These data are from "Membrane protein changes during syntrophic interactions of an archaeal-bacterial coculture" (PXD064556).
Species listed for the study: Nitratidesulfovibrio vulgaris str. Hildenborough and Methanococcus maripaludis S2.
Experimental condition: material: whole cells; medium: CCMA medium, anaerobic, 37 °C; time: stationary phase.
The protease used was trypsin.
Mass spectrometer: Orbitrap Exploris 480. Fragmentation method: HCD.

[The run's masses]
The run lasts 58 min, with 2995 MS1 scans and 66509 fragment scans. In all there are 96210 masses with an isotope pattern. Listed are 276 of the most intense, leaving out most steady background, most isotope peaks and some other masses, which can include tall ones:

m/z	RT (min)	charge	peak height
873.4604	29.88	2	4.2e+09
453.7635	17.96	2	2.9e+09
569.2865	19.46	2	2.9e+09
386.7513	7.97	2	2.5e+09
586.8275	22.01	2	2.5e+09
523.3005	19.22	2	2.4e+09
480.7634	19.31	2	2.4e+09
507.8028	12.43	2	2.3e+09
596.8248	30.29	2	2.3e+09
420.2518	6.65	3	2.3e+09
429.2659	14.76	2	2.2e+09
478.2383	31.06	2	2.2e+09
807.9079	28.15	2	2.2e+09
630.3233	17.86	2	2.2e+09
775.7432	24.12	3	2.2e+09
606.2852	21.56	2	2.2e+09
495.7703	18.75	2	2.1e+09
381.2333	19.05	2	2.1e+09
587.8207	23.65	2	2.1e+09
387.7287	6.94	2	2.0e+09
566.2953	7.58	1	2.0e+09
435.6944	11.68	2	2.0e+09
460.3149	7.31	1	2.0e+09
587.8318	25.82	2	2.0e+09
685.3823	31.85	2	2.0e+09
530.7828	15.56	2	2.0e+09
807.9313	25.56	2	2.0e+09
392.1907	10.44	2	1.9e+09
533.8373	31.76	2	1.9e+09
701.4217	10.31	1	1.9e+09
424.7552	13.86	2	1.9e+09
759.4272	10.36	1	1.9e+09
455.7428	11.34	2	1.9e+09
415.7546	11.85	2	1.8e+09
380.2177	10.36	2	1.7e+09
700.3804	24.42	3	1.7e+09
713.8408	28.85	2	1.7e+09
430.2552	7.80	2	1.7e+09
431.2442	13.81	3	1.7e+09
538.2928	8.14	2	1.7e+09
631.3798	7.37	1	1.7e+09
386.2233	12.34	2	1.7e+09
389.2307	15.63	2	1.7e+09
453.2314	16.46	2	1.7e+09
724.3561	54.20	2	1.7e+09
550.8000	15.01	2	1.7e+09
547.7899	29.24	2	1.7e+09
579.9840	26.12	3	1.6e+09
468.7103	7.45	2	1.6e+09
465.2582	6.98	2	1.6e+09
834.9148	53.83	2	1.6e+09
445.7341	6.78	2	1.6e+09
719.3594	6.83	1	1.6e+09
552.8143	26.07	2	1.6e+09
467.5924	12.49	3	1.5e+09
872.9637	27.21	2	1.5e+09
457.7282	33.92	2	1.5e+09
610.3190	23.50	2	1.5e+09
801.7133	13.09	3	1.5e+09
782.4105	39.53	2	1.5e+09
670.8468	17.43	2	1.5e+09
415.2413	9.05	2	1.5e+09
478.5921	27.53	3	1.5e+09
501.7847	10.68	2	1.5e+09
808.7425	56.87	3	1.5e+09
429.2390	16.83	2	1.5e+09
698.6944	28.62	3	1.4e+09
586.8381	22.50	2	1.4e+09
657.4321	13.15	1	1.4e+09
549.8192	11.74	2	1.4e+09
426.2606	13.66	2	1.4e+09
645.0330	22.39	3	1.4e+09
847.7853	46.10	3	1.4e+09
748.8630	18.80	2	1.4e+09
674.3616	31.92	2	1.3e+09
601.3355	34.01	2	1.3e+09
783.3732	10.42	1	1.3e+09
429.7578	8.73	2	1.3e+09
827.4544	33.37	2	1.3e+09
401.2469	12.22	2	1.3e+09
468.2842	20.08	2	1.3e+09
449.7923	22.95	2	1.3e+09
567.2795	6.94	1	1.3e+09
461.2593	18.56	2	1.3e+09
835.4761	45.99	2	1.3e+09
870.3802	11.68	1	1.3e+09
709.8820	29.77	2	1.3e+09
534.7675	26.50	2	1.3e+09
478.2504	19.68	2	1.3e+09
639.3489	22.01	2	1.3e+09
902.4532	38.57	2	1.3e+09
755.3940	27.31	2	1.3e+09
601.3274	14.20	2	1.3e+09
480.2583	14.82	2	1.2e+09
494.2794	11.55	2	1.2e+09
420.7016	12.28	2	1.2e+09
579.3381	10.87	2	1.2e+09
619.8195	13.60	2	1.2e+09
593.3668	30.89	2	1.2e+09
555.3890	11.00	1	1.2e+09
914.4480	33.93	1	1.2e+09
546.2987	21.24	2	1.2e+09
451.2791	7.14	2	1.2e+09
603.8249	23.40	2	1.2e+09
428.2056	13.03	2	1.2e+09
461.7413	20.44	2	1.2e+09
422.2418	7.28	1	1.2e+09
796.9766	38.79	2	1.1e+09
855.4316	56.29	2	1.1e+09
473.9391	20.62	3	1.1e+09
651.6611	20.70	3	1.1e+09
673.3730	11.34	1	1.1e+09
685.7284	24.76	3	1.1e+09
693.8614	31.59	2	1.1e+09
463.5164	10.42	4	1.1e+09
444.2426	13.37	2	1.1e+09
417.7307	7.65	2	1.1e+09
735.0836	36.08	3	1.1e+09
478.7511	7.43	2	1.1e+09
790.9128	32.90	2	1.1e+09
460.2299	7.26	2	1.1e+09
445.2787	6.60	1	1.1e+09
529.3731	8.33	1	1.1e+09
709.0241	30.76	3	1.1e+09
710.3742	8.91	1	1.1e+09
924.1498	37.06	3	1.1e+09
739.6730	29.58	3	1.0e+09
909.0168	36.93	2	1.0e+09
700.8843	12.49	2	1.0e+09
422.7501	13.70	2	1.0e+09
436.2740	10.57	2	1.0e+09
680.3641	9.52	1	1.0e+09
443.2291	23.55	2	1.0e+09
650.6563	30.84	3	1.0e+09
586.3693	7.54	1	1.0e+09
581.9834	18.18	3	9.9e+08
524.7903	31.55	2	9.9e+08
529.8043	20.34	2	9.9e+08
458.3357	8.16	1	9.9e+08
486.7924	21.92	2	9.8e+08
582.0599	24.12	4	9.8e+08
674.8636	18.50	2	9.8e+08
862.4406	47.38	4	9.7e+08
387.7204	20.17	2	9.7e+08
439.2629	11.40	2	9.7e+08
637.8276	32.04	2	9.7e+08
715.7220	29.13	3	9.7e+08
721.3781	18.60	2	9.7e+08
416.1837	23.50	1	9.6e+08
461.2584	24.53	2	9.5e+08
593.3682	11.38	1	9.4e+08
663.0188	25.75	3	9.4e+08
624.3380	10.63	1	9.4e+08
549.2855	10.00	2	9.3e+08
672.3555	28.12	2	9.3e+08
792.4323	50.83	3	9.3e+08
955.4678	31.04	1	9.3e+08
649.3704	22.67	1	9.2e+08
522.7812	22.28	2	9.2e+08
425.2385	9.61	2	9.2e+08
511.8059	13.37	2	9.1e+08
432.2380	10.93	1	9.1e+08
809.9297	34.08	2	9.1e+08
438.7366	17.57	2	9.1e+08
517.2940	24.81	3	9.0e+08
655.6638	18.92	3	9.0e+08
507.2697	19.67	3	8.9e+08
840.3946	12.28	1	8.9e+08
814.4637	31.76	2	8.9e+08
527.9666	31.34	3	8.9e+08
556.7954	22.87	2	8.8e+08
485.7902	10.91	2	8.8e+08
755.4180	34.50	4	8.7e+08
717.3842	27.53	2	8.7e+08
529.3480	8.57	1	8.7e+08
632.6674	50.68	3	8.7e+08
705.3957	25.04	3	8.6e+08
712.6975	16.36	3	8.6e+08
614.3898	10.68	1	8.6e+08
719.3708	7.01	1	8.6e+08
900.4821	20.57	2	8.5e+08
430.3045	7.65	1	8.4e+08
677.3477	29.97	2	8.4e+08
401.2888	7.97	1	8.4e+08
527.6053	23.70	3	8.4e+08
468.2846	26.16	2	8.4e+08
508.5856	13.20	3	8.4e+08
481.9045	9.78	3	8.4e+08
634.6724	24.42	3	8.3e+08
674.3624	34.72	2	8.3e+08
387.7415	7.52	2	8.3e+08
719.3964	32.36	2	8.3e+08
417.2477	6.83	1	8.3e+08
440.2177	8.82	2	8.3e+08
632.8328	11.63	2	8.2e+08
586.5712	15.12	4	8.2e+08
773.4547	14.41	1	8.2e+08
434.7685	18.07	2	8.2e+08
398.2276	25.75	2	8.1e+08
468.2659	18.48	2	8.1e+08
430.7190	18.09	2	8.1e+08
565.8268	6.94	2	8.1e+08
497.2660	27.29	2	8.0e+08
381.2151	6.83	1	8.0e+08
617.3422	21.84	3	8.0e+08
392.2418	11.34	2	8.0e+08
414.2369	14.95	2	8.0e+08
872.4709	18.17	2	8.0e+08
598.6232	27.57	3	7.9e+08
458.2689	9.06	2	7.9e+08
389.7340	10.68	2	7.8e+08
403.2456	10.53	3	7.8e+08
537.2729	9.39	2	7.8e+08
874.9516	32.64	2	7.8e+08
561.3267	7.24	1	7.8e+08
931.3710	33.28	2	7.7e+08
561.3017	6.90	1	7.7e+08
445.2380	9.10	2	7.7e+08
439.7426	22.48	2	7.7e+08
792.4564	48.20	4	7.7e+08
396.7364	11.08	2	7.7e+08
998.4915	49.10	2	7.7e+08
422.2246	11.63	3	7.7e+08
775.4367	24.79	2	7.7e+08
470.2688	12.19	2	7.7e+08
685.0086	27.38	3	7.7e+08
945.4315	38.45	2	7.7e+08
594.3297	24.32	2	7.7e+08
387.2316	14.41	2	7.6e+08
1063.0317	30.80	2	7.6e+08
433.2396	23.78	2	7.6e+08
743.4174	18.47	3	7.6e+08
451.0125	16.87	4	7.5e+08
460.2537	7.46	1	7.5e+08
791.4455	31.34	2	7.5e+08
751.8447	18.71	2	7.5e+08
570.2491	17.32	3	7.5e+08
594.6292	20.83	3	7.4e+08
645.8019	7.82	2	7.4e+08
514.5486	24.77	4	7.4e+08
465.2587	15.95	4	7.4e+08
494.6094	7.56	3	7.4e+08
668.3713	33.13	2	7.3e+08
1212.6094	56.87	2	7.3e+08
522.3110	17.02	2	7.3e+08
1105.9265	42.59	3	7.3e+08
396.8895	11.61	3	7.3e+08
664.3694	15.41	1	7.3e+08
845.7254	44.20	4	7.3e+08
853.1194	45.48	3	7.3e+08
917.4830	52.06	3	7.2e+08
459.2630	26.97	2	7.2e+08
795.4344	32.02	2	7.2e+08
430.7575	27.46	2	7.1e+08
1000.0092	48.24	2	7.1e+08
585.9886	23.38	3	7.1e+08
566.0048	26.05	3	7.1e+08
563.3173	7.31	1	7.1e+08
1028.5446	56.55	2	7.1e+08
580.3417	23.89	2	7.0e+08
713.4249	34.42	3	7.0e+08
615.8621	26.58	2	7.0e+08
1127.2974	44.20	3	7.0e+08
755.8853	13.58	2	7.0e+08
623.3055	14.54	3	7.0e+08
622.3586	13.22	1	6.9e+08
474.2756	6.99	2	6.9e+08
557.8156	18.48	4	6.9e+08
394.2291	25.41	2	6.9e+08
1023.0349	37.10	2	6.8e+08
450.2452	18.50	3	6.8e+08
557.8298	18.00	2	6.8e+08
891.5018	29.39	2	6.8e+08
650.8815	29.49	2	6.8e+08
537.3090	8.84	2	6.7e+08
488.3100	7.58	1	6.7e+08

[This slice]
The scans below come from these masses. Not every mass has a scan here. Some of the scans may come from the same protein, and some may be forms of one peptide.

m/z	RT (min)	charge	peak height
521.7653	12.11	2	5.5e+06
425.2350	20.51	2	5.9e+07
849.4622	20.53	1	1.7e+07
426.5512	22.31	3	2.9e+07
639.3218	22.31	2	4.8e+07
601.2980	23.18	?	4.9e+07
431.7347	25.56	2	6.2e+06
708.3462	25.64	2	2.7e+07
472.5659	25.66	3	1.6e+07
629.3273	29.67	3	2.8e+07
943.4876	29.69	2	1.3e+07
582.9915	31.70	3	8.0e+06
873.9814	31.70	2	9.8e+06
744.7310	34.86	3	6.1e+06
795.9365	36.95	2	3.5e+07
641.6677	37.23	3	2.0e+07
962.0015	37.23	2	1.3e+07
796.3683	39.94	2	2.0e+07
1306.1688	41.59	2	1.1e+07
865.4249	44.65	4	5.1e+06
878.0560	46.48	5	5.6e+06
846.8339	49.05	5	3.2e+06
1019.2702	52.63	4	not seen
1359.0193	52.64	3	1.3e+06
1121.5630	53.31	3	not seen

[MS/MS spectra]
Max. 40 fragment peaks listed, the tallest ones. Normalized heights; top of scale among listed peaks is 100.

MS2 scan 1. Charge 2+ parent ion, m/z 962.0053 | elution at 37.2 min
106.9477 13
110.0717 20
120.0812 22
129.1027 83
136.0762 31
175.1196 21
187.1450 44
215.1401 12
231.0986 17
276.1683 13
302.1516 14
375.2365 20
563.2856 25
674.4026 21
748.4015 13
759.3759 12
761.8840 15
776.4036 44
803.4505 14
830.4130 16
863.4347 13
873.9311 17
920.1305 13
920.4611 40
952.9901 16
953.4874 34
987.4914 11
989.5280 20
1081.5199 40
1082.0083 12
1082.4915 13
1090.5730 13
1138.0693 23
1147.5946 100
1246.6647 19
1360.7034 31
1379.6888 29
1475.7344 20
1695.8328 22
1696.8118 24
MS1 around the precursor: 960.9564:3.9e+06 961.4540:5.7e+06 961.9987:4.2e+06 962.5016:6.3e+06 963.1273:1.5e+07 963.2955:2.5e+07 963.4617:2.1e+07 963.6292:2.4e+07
Peak annotations: y1 (175.1196), y2 (276.1683), y3 (375.2365), y5 (674.4026), y6 (803.4505), y7 (989.5280), y8 (1090.5730), y9 (1147.5946), y10 (1246.6647), y11 (1360.7034), y12 (1475.7344), y14 (1695.8328), b5 (563.2856), b7 (776.4036), b7-NH3 (759.3759), a7 (748.4015), parent-H2O^2 (952.9901), parent-NH3^2 (953.4874), Y immonium (136.0762)
Suggested sequence: KVGYDNVGTWEWIVTR, 0.90

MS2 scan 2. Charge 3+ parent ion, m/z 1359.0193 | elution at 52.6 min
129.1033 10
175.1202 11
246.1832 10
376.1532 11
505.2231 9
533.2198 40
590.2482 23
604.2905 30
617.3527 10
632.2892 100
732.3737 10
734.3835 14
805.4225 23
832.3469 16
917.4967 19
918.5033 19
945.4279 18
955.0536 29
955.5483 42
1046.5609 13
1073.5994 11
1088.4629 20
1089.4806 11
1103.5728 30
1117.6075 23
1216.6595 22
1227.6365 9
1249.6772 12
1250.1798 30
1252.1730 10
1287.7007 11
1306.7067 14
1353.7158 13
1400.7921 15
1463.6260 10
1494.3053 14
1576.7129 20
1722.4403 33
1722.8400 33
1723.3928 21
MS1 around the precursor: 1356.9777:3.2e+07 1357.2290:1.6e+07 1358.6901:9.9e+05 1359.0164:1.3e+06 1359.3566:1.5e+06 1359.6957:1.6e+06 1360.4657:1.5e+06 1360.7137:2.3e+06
Peak annotations: y2 (246.1832), y5 (617.3527), y6 (732.3737), y8 (917.4967), y9 (1103.5728), y10 (1216.6595), y12 (1400.7921), y17^2 (955.0536), y22^2 (1249.6772), b4 (533.2198), b5 (632.2892), b9 (1088.4629), b12 (1463.6260), b13 (1576.7129), y1-H2O (129.1033), a4 (505.2231), a5 (604.2905), int(PYD) (376.1532), int(PTEFD) (590.2482), y8 iso1 (918.5033), y17^2 iso1 (955.5483), y22^2 iso1 (1250.1798)
Suggested sequence: MYTHVPTEEPYDIPTEFDPNLALAIIWGKDLEEVK as its M+1 isotope, 0.50; or MYTHVPTEEPYDIPTEFDPN(deam)LALAIIWGKDLEEVK, 0.35

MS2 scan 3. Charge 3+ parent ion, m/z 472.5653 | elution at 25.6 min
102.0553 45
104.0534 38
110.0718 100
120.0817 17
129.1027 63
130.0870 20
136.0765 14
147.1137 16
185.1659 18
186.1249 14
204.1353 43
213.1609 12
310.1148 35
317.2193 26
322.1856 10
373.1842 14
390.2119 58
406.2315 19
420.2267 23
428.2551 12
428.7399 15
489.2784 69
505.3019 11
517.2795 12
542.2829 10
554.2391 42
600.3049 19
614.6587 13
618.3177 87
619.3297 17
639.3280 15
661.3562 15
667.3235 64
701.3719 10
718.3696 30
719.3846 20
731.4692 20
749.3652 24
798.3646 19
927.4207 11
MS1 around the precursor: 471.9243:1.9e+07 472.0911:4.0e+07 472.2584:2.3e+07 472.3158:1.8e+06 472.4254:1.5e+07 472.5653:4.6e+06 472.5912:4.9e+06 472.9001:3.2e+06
Peak annotations: y3 (390.2119), y4 (489.2784), y5 (618.3177), y6 (749.3652), b3 (310.1148), b5 (554.2391), b6 (667.3235), b7 (798.3646), y3-NH3 (373.1842), a6 (639.3280), E immonium (102.0553), M immonium (104.0534), H immonium (110.0718), F immonium (120.0817)
Suggested sequence: DGHPFLMEVNTR, 0.99

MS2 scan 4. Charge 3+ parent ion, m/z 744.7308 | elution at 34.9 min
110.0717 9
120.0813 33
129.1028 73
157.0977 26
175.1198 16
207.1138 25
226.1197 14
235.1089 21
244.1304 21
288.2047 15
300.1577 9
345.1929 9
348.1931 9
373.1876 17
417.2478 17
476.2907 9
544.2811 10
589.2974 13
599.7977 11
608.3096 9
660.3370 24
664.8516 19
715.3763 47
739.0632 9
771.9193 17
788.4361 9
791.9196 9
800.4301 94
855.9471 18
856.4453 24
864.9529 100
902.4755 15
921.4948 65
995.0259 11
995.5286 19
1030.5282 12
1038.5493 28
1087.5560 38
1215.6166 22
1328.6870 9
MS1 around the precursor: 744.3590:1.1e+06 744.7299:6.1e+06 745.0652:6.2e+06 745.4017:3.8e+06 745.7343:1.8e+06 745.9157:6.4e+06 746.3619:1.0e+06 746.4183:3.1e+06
Peak annotations: y1 (175.1198), y2 (288.2047), y3 (417.2478), y5 (589.2974), y6 (660.3370), y7 (788.4361), y8 (902.4755), y9 (1030.5282), y10 (1087.5560), y10^2 (544.2811), y11 (1215.6166), y11^2 (608.3096), y12 (1328.6870), y12^2 (664.8516), y13^2 (715.3763), y14^2 (771.9193), y15^2 (800.4301), y16^2 (864.9529), y17^2 (921.4948), y18^2 (995.0259), y19^2 (1038.5493), b2 (157.0977), b3 (244.1304), y11-NH3^2 (599.7977), y15-NH3^2 (791.9196), y16-H2O^2 (855.9471), y16-NH3^2 (856.4453), b3-H2O (226.1197), b4-H2O (373.1876), a2 (129.1028), int(SF-CO) (207.1138), int(SF) (235.1089), int(LEG) (300.1577), int(SFL) (348.1931), F immonium (120.0813), y18^2 iso1 (995.5286)
Suggested sequence: GVSFLEGLTLQGQNKAGDELR, 0.99

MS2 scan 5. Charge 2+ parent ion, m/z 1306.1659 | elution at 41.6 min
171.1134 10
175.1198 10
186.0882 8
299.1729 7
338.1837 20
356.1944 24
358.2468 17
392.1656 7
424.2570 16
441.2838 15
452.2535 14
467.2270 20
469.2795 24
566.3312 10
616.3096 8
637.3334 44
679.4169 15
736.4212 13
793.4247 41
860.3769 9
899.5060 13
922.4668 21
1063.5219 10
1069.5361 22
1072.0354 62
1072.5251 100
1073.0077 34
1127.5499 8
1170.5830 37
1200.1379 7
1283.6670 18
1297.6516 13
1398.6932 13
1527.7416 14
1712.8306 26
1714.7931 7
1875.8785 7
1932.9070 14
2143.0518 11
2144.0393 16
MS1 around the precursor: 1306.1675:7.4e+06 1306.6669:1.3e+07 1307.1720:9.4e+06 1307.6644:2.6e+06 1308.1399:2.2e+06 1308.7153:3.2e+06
Peak annotations: y1 (175.1198), y2 (338.1837), y3 (467.2270), y5 (637.3334), y7 (793.4247), y8 (922.4668), y9 (1069.5361), y10 (1170.5830), y11 (1283.6670), y12 (1398.6932), y13 (1527.7416), y15 (1712.8306), y17 (1932.9070), y19 (2143.0518), y19^2 (1072.0354), b2 (171.1134), b5 (469.2795), b6 (566.3312), b7 (679.4169), b9 (899.5060), y19-NH3^2 (1063.5219), y20-NH3^2 (1127.5499), b5-NH3 (452.2535), a5 (441.2838), parent-NH3^2 (1297.6516), int(GQ) (186.0882), int(LGQ) (299.1729), int(GLGQ) (356.1944), int(PLGYGQ) (616.3096), y19 iso1 (2144.0393)
Suggested sequence: IGLGQPLGYGQEDITFEGVGIEYR, 0.99

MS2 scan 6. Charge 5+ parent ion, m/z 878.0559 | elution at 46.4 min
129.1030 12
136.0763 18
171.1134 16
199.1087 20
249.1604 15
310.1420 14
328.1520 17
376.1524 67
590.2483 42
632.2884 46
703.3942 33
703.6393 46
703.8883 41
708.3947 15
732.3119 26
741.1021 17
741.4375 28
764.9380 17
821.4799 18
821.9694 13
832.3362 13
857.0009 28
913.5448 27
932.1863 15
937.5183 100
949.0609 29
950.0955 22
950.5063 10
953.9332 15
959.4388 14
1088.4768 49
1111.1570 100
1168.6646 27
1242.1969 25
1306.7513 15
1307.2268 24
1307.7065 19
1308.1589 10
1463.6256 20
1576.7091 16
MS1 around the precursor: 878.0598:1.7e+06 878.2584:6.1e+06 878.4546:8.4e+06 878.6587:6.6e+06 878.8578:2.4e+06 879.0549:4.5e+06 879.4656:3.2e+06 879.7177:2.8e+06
Peak annotations: y11^2 (708.3947), y12^2 (764.9380), y13^2 (821.4799), y14^2 (857.0009), y15^2 (913.5448), y16^2 (949.0609), y19^2 (1111.1570), y19^3 (741.1021), y20^2 (1168.6646), y21^2 (1242.1969), y24^3 (937.5183), b5 (632.2884), b8 (959.4388), b9 (1088.4768), b12 (1463.6256), b12^2 (732.3119), b13 (1576.7091), int(PT-CO) (171.1134), int(PT) (199.1087), int(PTE-H2O) (310.1420), int(PTE) (328.1520), int(PYD) (376.1524), int(PTEFD) (590.2483), Y immonium (136.0763), y19^3 iso1 (741.4375)
Suggested sequence: MYTHVPTEEPYDIPTEFDPNLALAIIWGKDLEEVKRR, 0.90

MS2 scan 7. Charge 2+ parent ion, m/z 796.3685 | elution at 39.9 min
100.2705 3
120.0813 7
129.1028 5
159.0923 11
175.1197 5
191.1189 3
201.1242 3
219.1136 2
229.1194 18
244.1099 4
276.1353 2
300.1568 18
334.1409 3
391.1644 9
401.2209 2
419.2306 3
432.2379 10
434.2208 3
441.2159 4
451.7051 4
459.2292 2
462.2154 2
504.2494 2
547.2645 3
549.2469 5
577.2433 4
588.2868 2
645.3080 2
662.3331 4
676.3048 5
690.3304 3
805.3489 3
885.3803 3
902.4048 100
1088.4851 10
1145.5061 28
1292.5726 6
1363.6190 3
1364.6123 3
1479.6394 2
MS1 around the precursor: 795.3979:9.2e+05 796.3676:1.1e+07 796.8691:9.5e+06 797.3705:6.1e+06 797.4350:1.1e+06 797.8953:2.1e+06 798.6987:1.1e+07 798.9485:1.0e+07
Peak annotations: y1 (175.1197), y3 (432.2379), y4 (547.2645), y5 (676.3048), y6 (805.3489), y7 (902.4048), y7^2 (451.7051), y8 (1088.4851), y9 (1145.5061), y10 (1292.5726), y11 (1363.6190), b2 (229.1194), b3 (300.1568), b5 (504.2494), b6 (690.3304), y7-NH3 (885.3803), a2 (201.1242), a6 (662.3331), int(AF-CO) (191.1189), int(AF) (219.1136), int(GW) (244.1099), int(AFG) (276.1353), int(DAF) (334.1409), int(DAFG) (391.1644), int(AFGW) (462.2154), F immonium (120.0813), W immonium (159.0923), y11 iso1 (1364.6123)
Suggested sequence: IDAFGWPEEDWAR, 0.99

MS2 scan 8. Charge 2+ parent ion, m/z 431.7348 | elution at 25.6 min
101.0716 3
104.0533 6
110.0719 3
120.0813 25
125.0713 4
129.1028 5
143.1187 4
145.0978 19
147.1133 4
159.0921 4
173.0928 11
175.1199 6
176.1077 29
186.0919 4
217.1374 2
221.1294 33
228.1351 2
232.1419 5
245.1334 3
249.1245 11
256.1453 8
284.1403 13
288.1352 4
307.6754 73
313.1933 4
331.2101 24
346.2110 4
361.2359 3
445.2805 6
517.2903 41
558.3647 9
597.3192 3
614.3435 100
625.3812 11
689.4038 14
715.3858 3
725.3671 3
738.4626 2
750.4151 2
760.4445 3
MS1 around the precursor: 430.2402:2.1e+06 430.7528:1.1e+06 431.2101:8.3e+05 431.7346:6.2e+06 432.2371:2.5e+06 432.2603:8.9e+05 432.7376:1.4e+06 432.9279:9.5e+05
Peak annotations: y1 (175.1199), y2 (232.1419), y3 (331.2101), y4 (517.2903), y5 (614.3435), y5^2 (307.6754), y6 (715.3858), b2 (249.1245), y5-NH3 (597.3192), a2 (221.1294), int(PW-CO) (256.1453), int(PW) (284.1403), F immonium (120.0813), W immonium (159.0921)
Suggested sequence: FTPWVGR, 0.99

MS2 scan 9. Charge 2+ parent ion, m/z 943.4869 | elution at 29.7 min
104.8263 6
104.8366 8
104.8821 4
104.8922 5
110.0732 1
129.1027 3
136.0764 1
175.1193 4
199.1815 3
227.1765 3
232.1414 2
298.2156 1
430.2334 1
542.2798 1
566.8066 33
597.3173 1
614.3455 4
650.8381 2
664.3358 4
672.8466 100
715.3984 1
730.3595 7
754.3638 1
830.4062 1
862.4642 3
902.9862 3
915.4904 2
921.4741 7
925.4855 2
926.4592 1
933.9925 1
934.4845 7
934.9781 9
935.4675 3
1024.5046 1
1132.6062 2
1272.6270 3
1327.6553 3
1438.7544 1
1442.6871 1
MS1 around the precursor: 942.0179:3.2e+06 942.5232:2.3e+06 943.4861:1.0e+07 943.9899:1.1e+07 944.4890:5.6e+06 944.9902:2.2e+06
Against scan 8, the neutral mass is about 1023.50 Da heavier. The peaks in common include that scan's y1, y2, y5 and y6. Moved by the same mass: scan 8's b2 to 1272.6270 (b11 here).
Peak annotations: y1 (175.1193), y2 (232.1414), y5 (614.3455), y6 (715.3984), y7 (862.4642), y9 (1132.6062), y9^2 (566.8066), y11^2 (672.8466), y12^2 (730.3595), y14^2 (830.4062), b2 (227.1765), b3 (298.2156), b5 (542.2798), b7 (754.3638), b9 (1024.5046), b11 (1272.6270), y5-NH3 (597.3173), y11-NH3 (1327.6553), y11-NH3^2 (664.3358), y12-NH3 (1442.6871), a2 (199.1815), parent-H2O^2 (934.4845), parent-NH3^2 (934.9781)
Suggested sequence: LIAEDPDNRFTPWVGR, 0.99

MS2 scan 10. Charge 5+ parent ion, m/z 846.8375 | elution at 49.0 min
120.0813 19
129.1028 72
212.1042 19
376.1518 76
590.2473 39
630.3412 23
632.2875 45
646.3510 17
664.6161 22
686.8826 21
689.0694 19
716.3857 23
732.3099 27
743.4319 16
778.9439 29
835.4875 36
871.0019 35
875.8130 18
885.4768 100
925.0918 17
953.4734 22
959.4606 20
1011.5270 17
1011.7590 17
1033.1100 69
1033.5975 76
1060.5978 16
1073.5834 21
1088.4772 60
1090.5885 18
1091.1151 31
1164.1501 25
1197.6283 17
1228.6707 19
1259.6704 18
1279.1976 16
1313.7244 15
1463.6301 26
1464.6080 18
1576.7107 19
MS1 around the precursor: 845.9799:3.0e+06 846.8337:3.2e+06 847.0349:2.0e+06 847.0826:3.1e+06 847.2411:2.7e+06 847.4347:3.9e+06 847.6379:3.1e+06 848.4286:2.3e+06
Against scan 6, the neutral mass is about 156.09 Da lighter. The peaks in common include scan 6's b5, b9, b12, b12^2 and b13. Moved by the same mass, divided by the ion's charge: that scan's y11^2 to 630.3412 (y10^2 here), y12^2 to 686.8826 (y11^2 here), y13^2 to 743.4319 (y12^2 here), y14^2 to 778.9439 (y13^2 here), y15^2 to 835.4875 (y14^2 here).
Peak annotations: y9 (1073.5834), y10 (1259.6704), y10^2 (630.3412), y11^2 (686.8826), y12^2 (743.4319), y13^2 (778.9439), y14^2 (835.4875), y15^2 (871.0019), y18^2 (1033.1100), y18^3 (689.0694), y19^2 (1090.5885), y20^2 (1164.1501), y21^2 (1228.6707), y22^2 (1279.1976), y23^3 (885.4768), b5 (632.2875), b9 (1088.4772), b12 (1463.6301), b12^2 (732.3099), b13 (1576.7107), int(PN) (212.1042), int(PYD) (376.1518), int(PTEFD) (590.2473), F immonium (120.0813)
Suggested sequence: MYTHVPTEEPYDIPTEFDPNLALAIIWGKDLEEVKR, 0.90

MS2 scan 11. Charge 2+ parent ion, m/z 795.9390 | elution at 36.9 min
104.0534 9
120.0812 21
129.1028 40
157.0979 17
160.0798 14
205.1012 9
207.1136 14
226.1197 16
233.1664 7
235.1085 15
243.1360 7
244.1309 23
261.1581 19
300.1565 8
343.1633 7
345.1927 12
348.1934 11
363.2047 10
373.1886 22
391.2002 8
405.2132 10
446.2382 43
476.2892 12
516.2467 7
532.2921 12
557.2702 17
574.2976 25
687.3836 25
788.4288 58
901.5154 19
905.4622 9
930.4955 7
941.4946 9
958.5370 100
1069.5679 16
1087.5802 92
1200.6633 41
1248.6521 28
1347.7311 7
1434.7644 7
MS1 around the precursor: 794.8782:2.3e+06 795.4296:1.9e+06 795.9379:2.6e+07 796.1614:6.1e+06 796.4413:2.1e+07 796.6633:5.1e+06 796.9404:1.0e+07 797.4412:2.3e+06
Relative to scan 4, the neutral mass is about 641.31 Da lighter. The peaks in common include scan 4's b2 and b3. Shifted by that mass: that scan's y10 to 446.2382 (y4 here), y11 to 574.2976 (y5 here), y12 to 687.3836 (y6 here).
Peak annotations: y2 (261.1581), y4 (446.2382), y5 (574.2976), y6 (687.3836), y7 (788.4288), y8 (901.5154), y9 (958.5370), y10 (1087.5802), y11 (1200.6633), y12 (1347.7311), y13 (1434.7644), b2 (157.0979), b3 (244.1309), b4 (391.2002), y5-NH3 (557.2702), y10-H2O (1069.5679), b3-H2O (226.1197), b4-H2O (373.1886), a2 (129.1028), a4 (363.2047), int(SF-CO) (207.1136), int(SF) (235.1085), int(LE) (243.1360), int(LEG) (300.1565), int(SFL) (348.1934), F immonium (120.0812)
Suggested sequence: GVSFLEGLTLQGQNK, 0.90
Another precursor seems to contribute: GPSTPFVMELPPYR, 2+, precursor 795.91. Ions: b4 (343.1633), y4 (532.2921), y7 (905.4622), y10 (1248.6521)

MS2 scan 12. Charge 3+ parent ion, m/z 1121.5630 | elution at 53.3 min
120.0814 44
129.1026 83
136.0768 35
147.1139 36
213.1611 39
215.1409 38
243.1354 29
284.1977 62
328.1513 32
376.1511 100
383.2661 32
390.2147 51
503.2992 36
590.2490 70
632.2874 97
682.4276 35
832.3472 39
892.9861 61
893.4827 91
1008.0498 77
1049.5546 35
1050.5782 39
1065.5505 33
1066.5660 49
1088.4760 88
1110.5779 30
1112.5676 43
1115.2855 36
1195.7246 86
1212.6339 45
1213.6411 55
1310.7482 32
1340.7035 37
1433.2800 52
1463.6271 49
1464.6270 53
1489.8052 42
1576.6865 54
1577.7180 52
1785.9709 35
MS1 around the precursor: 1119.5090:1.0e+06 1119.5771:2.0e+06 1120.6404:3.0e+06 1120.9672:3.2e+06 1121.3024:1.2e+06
Peak annotations: y1 (147.1139), y3 (390.2147), y4 (503.2992), y11 (1195.7246), y12 (1310.7482), y16^2 (892.9861), b5 (632.2874), b9 (1088.4760), b12 (1463.6271), y1-H2O (129.1026), int(PTE) (328.1513), int(PYD) (376.1511), int(PTEFD) (590.2490), F immonium (120.0814), Y immonium (136.0768), y16^2 iso1 (893.4827), b12 iso1 (1464.6270)
Suggested sequence: MYTHVPTEEPYDIPTEFDPNLALAIIWGK as its M+2 isotope, 0.90

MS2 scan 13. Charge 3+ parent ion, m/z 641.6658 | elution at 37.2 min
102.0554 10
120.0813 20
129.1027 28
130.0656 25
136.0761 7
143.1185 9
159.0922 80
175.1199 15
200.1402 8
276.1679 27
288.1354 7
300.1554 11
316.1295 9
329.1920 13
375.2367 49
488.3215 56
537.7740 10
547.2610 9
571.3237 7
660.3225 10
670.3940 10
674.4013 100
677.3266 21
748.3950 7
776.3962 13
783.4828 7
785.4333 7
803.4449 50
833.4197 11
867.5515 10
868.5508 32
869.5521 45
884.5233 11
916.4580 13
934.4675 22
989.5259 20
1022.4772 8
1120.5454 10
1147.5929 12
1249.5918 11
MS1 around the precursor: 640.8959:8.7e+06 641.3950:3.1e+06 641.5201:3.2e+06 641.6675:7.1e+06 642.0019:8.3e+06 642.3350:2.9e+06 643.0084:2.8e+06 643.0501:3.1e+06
Same neutral mass as scan 1, at another charge and at about the same time. Recurring here: scan 1's b7, y1, y2, y3, y5, y6, y7 and y9.
Peak annotations: y1 (175.1199), y2 (276.1679), y3 (375.2367), y4 (488.3215), y5 (674.4013), y6 (803.4449), y7 (989.5259), y9 (1147.5929), b6 (677.3266), b7 (776.3962), b8 (833.4197), b9 (934.4675), b10 (1120.5454), b11 (1249.5918), y5-NH3^2 (329.1920), y6-H2O (785.4333), b9-H2O (916.4580), int(TW) (288.1354), int(WE) (316.1295), E immonium (102.0554), Y immonium (136.0761), W immonium (159.0922)
Suggested sequence: KVGYDNVGTWEWIVTR, 0.99

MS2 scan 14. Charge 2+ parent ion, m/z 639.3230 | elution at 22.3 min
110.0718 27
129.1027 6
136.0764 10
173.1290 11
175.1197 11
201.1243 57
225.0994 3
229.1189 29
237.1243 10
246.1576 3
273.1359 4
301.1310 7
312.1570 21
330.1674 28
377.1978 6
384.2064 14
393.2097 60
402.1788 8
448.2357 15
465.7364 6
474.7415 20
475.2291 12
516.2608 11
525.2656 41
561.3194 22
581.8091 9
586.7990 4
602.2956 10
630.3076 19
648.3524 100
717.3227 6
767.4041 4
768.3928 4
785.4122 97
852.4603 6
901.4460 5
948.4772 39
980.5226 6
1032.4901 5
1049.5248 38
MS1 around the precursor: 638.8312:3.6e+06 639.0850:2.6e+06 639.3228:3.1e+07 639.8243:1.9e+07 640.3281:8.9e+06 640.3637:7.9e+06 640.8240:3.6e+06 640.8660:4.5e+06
Peak annotations: y1 (175.1197), y2 (246.1576), y3 (377.1978), y4 (448.2357), y5 (561.3194), y6 (648.3524), y7 (785.4122), y7^2 (393.2097), y8 (948.4772), y8^2 (474.7415), y9 (1049.5248), y9^2 (525.2656), y10^2 (581.8091), b2 (229.1189), b3 (330.1674), b6 (717.3227), b8 (901.4460), b9 (1032.4901), y7-H2O (767.4041), y7-NH3 (768.3928), y7-H2O^2 (384.2064), y8-H2O^2 (465.7364), y9-H2O^2 (516.2608), b3-H2O (312.1570), a2 (201.1243), int(HS) (225.0994), int(YH-CO) (273.1359), int(YH) (301.1310), int(TYH) (402.1788), H immonium (110.0718), Y immonium (136.0764)
Suggested sequence: DITYHSLAMAR, 0.99

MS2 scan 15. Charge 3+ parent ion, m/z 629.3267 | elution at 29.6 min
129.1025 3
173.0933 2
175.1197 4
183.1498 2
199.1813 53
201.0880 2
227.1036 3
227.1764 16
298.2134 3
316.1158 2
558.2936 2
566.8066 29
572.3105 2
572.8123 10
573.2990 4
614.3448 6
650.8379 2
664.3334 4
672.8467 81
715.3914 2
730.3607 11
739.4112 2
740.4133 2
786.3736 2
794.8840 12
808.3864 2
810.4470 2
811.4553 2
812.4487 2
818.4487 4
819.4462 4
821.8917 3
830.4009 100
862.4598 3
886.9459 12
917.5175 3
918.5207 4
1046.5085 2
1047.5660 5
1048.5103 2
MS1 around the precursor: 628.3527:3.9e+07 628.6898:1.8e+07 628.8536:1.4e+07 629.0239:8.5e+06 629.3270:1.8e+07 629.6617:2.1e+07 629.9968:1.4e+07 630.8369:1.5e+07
Same neutral mass as scan 9, in a different charge state and at about the same time. The peaks in common include scan 9's y1, y5, y6, y7, y9^2, y11^2, y12^2 and y14^2.
Peak annotations: y1 (175.1197), y5 (614.3448), y6 (715.3914), y7 (862.4598), y9^2 (566.8066), y11^2 (672.8467), y12^2 (730.3607), y13^2 (794.8840), y14^2 (830.4009), y15^2 (886.9459), b2 (227.1764), b3 (298.2134), y9-NH3^2 (558.2936), y11-NH3^2 (664.3334), y13-NH3^2 (786.3736), y14-NH3^2 (821.8917), a2 (199.1813), int(AE-CO) (173.0933), int(AE) (201.0880), int(AED) (316.1158)
Suggested sequence: LIAEDPDNRFTPWVGR, 0.99

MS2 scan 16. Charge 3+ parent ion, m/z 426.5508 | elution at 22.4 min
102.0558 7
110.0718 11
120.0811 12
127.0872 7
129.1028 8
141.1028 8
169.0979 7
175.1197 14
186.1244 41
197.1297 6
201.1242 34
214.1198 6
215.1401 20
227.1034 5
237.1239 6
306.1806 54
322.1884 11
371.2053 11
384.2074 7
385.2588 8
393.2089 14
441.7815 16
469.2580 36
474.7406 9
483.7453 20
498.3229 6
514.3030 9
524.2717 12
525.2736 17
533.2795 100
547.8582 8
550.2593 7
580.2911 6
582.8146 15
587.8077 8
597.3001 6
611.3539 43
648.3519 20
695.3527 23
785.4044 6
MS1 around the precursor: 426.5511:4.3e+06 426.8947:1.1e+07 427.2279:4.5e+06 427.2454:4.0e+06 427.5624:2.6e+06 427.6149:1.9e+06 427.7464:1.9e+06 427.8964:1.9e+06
Same neutral mass as scan 14, at another charge and at about the same time. Recurring here: that scan's y1, y6, y7, y7^2 and y8^2.
Peak annotations: y1 (175.1197), y6 (648.3519), y7 (785.4044), y7^2 (393.2089), y8^2 (474.7406), y7-H2O^2 (384.2074), a2 (201.1242), H immonium (110.0718)
Suggested sequence: DITYHSLAMAR, 0.99

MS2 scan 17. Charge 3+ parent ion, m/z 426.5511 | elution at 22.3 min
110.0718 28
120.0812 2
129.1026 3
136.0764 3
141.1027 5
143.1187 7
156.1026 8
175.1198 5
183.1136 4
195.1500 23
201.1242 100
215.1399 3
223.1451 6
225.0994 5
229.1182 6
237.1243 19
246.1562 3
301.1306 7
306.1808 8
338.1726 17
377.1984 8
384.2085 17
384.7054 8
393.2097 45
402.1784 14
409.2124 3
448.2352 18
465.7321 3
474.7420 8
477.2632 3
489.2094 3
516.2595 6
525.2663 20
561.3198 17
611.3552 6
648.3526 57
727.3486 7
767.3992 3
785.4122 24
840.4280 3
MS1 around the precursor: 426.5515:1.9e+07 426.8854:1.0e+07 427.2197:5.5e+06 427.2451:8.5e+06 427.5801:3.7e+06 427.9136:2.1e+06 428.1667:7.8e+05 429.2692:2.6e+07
The same neutral mass as scan 14, at another charge and at about the same time. Recurring here: that scan's y3, y4, y5, y6, y7, y7^2, y8^2 and y9^2.
Peak annotations: y1 (175.1198), y2 (246.1562), y3 (377.1984), y4 (448.2352), y5 (561.3198), y6 (648.3526), y7 (785.4122), y7^2 (393.2097), y8^2 (474.7420), y9^2 (525.2663), b2 (229.1182), y7-H2O (767.3992), y7-H2O^2 (384.2085), y8-H2O^2 (465.7321), y9-H2O^2 (516.2595), a2 (201.1242), int(IT) (215.1399), int(HS) (225.0994), int(YH) (301.1306), int(TYH) (402.1784), int(TYHS) (489.2094), H immonium (110.0718), Y immonium (136.0764)
Suggested sequence: DITYHSLAMAR, 0.99

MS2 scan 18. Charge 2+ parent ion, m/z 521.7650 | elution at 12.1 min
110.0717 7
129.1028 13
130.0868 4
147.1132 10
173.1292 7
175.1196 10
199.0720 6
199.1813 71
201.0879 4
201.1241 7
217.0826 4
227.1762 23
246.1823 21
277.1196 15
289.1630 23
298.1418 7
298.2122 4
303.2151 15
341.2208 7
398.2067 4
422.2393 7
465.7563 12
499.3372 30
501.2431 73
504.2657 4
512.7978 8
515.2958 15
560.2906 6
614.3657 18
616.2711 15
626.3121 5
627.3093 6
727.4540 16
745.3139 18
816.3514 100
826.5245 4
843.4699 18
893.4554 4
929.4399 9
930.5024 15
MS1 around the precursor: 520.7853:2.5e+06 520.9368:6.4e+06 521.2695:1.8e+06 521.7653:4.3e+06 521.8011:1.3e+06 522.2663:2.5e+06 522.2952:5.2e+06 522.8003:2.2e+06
Compared with scan 15, this peptide measures about 843.44 Da lighter. Shared peaks include that scan's b2, b3 and y1.
Peak annotations: y1 (175.1196), y2 (289.1630), y4 (501.2431), y5 (616.2711), y6 (745.3139), y7 (816.3514), y8 (929.4399), b2 (227.1762), b3 (298.2122), a2 (199.1813), int(AE) (201.0879)
Suggested sequence: LIAEDPDNR, 0.99

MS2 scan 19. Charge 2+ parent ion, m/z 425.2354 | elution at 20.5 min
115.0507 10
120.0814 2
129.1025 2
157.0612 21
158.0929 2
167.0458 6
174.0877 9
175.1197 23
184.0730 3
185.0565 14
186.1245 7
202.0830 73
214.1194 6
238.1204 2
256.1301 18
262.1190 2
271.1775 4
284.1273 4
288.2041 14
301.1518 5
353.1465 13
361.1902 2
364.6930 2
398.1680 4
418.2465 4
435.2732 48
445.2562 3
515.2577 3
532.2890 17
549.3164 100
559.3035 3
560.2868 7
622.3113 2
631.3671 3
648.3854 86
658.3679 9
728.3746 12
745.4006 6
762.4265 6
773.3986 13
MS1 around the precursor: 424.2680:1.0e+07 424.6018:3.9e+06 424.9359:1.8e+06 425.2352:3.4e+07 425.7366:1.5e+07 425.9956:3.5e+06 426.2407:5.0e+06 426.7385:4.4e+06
Peak annotations: y1 (175.1197), y2 (288.2041), y3 (435.2732), y4 (549.3164), y5 (648.3854), y6 (762.4265), b2 (202.0830), b3 (301.1518), y1-NH3 (158.0929), y2-NH3 (271.1775), y3-NH3 (418.2465), y4-NH3 (532.2890), y6-NH3 (745.4006), b2-H2O (184.0730), b2-NH3 (185.0565), b3-NH3 (284.1273), b4-NH3 (398.1680), a2 (174.0877), int(NV-CO) (186.1245), int(NV) (214.1194), int(NF) (262.1190), int(VNF) (361.1902), F immonium (120.0814)
Suggested sequence: SNVNFLR, 0.99

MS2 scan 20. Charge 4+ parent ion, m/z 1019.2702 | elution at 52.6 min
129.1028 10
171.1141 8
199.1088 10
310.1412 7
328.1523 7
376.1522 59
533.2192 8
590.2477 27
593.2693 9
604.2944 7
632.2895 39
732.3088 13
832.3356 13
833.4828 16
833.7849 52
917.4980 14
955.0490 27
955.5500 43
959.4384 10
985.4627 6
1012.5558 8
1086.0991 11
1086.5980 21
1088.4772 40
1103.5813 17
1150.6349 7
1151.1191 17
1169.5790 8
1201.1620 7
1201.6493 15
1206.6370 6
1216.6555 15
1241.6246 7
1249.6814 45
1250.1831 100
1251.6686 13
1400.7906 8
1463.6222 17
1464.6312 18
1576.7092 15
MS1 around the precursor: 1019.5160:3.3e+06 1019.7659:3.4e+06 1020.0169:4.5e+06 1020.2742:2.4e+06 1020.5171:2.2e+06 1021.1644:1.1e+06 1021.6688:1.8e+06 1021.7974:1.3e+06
Against scan 10, this peptide measures about 156.10 Da lighter. The peaks in common include scan 10's b5, b9, b12, b12^2 and b13. Moved by the same mass, divided by the ion's charge: scan 10's y9 to 917.4980 (y8 here), y10 to 1103.5813 (y9 here), y18^2 to 955.0490 (y17^2 here), y19^2 to 1012.5558 (y18^2 here), y20^2 to 1086.0991 (y19^2 here).
Peak annotations: y8 (917.4980), y9 (1103.5813), y10 (1216.6555), y12 (1400.7906), y17^2 (955.0490), y18^2 (1012.5558), y19^2 (1086.0991), y22^2 (1249.6814), b4 (533.2192), b5 (632.2895), b8 (959.4384), b9 (1088.4772), b10^2 (593.2693), b12 (1463.6222), b12^2 (732.3088), b13 (1576.7092), y1-H2O (129.1028), a5 (604.2944), int(PTE-H2O) (310.1412), int(PTE) (328.1523), int(PYD) (376.1522), int(PTEFD) (590.2477), y17^2 iso1 (955.5500), y19^2 iso1 (1086.5980), y22^2 iso1 (1250.1831), b12 iso1 (1464.6312)
Suggested sequence: MYTHVPTEEPYDIPTEFDPNLALAIIWGKDLEEVK, 0.90

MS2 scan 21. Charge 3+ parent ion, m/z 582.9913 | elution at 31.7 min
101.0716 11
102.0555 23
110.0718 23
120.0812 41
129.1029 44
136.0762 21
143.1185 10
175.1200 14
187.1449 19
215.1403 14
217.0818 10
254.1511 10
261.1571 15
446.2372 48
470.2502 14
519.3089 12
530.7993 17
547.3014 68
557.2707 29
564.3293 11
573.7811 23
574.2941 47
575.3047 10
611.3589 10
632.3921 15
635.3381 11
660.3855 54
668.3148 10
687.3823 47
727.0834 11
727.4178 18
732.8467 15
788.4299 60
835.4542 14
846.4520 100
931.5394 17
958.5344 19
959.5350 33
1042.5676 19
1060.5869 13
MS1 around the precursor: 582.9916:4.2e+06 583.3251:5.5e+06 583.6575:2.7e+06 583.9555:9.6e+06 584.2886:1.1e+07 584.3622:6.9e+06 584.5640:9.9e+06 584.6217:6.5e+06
Compared with scan 11, the neutral mass is about 156.09 Da heavier. Recurring here: scan 11's y2, y4, y5, y6, y7 and y9. Moved by the same mass: scan 11's b4 to 547.3014 (b5 here).
Peak annotations: y2 (261.1571), y4 (446.2372), y5 (574.2941), y6 (687.3823), y7 (788.4299), y9 (958.5344), b5 (547.3014), b6 (660.3855), b8 (846.4520), b9 (959.5350), b10 (1060.5869), b10^2 (530.7993), y1-H2O (129.1029), y5-NH3 (557.2707), b10-H2O (1042.5676), a5 (519.3089), a6 (632.3921), a9 (931.5394), int(LT-CO) (187.1449), int(LT) (215.1403), Q immonium (101.0716), E immonium (102.0555), F immonium (120.0812)
Suggested sequence: RGVSFLEGLTLQGQNK, 0.99

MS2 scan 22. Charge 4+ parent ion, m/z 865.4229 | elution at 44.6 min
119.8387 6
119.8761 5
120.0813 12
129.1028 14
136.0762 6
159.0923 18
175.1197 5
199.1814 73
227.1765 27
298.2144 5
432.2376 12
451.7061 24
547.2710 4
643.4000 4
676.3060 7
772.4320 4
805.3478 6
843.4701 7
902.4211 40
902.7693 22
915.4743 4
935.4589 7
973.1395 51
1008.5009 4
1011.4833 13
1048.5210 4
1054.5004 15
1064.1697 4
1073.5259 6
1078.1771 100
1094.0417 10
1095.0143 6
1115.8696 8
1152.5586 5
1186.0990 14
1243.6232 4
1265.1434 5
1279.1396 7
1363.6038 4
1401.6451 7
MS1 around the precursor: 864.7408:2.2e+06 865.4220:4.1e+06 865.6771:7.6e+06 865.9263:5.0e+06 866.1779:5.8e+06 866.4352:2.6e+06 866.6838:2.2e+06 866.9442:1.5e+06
Relative to scan 9, this peptide measures about 1572.70 Da heavier. The peaks in common include that scan's b2, b3 and y1.
Peak annotations: y1 (175.1197), y3 (432.2376), y4 (547.2710), y5 (676.3060), y6 (805.3478), y7 (902.4211), y7^2 (451.7061), y11 (1363.6038), y18^2 (1094.0417), y24^3 (973.1395), y25^3 (1011.4833), y26^3 (1054.5004), y27^3 (1078.1771), y28^3 (1115.8696), b2 (227.1765), b3 (298.2144), b18^2 (1048.5210), b21^2 (1186.0990), b22^2 (1279.1396), y23-H2O^2 (1401.6451), a2 (199.1814), F immonium (120.0813), W immonium (159.0923)
Suggested sequence: LIAEDPDNRFTPWVGRIDAFGWPEEDWAR, 0.99

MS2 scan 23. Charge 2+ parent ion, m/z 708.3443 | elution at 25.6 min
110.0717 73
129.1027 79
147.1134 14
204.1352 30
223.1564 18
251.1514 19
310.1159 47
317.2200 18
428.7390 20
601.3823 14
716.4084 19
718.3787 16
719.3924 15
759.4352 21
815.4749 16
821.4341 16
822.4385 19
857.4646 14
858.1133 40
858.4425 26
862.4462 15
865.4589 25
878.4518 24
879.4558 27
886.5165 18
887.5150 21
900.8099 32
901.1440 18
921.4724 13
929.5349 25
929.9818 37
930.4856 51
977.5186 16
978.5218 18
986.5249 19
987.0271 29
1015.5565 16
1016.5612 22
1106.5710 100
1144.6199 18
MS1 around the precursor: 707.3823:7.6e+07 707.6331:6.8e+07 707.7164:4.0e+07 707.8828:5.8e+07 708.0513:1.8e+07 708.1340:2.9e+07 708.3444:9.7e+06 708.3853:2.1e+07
Peak annotations: y7 (862.4462), y9 (1106.5710), b3 (310.1159), H immonium (110.0717)
Suggested sequence: DGHPFLMEVNTR, 0.60
Another precursor seems to contribute: HLQSQNIGVQEAVDNALRK, 3+, precursor 707.38. Ions: y1 (147.1134), b2 (251.1514), y5 (601.3823), y6 (716.4084), y7 (815.4749), b8 (878.4518), y8 (886.5165), b9 (977.5186), y9 (1015.5565)

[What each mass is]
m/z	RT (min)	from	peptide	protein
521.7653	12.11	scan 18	LIAEDPDNR	biotin carboxylase (Q729X1)
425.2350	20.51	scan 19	SNVNFLR	biotin carboxylase (Q729X1)
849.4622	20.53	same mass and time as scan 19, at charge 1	SNVNFLR	biotin carboxylase (Q729X1)
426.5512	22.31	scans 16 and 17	DITYHSLAMAR	biotin carboxylase (Q729X1)
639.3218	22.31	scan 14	DITYHSLAMAR	biotin carboxylase (Q729X1)
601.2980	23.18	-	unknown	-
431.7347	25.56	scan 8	FTPWVGR	biotin carboxylase (Q729X1)
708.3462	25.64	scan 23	DGHPFLMEVNTR (uncertain)	biotin carboxylase (Q729X1), if the peptide is right
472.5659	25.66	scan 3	DGHPFLMEVNTR	biotin carboxylase (Q729X1)
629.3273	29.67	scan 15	LIAEDPDNRFTPWVGR	biotin carboxylase (Q729X1)
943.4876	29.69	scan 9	LIAEDPDNRFTPWVGR	biotin carboxylase (Q729X1)
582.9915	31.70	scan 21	RGVSFLEGLTLQGQNK	biotin carboxylase (Q729X1)
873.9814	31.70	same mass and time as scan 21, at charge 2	RGVSFLEGLTLQGQNK	biotin carboxylase (Q729X1)
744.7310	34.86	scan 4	GVSFLEGLTLQGQNKAGDELR	biotin carboxylase (Q729X1)
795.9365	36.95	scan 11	GVSFLEGLTLQGQNK	biotin carboxylase (Q729X1)
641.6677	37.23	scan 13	KVGYDNVGTWEWIVTR	biotin carboxylase (Q729X1)
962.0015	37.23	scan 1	KVGYDNVGTWEWIVTR	biotin carboxylase (Q729X1)
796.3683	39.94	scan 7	IDAFGWPEEDWAR	biotin carboxylase (Q729X1)
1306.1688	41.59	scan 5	IGLGQPLGYGQEDITFEGVGIEYR	biotin carboxylase (Q729X1)
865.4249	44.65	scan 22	LIAEDPDNRFTPWVGRIDAFGWPEEDWAR	biotin carboxylase (Q729X1)
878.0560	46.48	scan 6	MYTHVPTEEPYDIPTEFDPNLALAIIWGKDLEEVKRR	biotin carboxylase (Q729X1)
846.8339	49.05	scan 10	MYTHVPTEEPYDIPTEFDPNLALAIIWGKDLEEVKR	biotin carboxylase (Q729X1)
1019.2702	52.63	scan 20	MYTHVPTEEPYDIPTEFDPNLALAIIWGKDLEEVK	biotin carboxylase (Q729X1)
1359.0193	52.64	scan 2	MYTHVPTEEPYDIPTEFDPNLALAIIWGKDLEEVK as its M+1 isotope (uncertain)	biotin carboxylase (Q729X1)
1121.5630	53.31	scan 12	MYTHVPTEEPYDIPTEFDPNLALAIIWGK as its M+2 isotope	biotin carboxylase (Q729X1)

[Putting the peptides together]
- Scans 1, 2, 3, 4, 5, 6, 7, 8, 9, 10, 11, 12, 13, 14, 15, 16, 17, 18, 19, 20, 21 and 22: 17 peptides of biotin carboxylase (DVU_2226, Q729X1, Nitratidesulfovibrio vulgaris). These scans cover residues 279-317 and 345-462 of its 471 residues. Scan 23 may belong here too.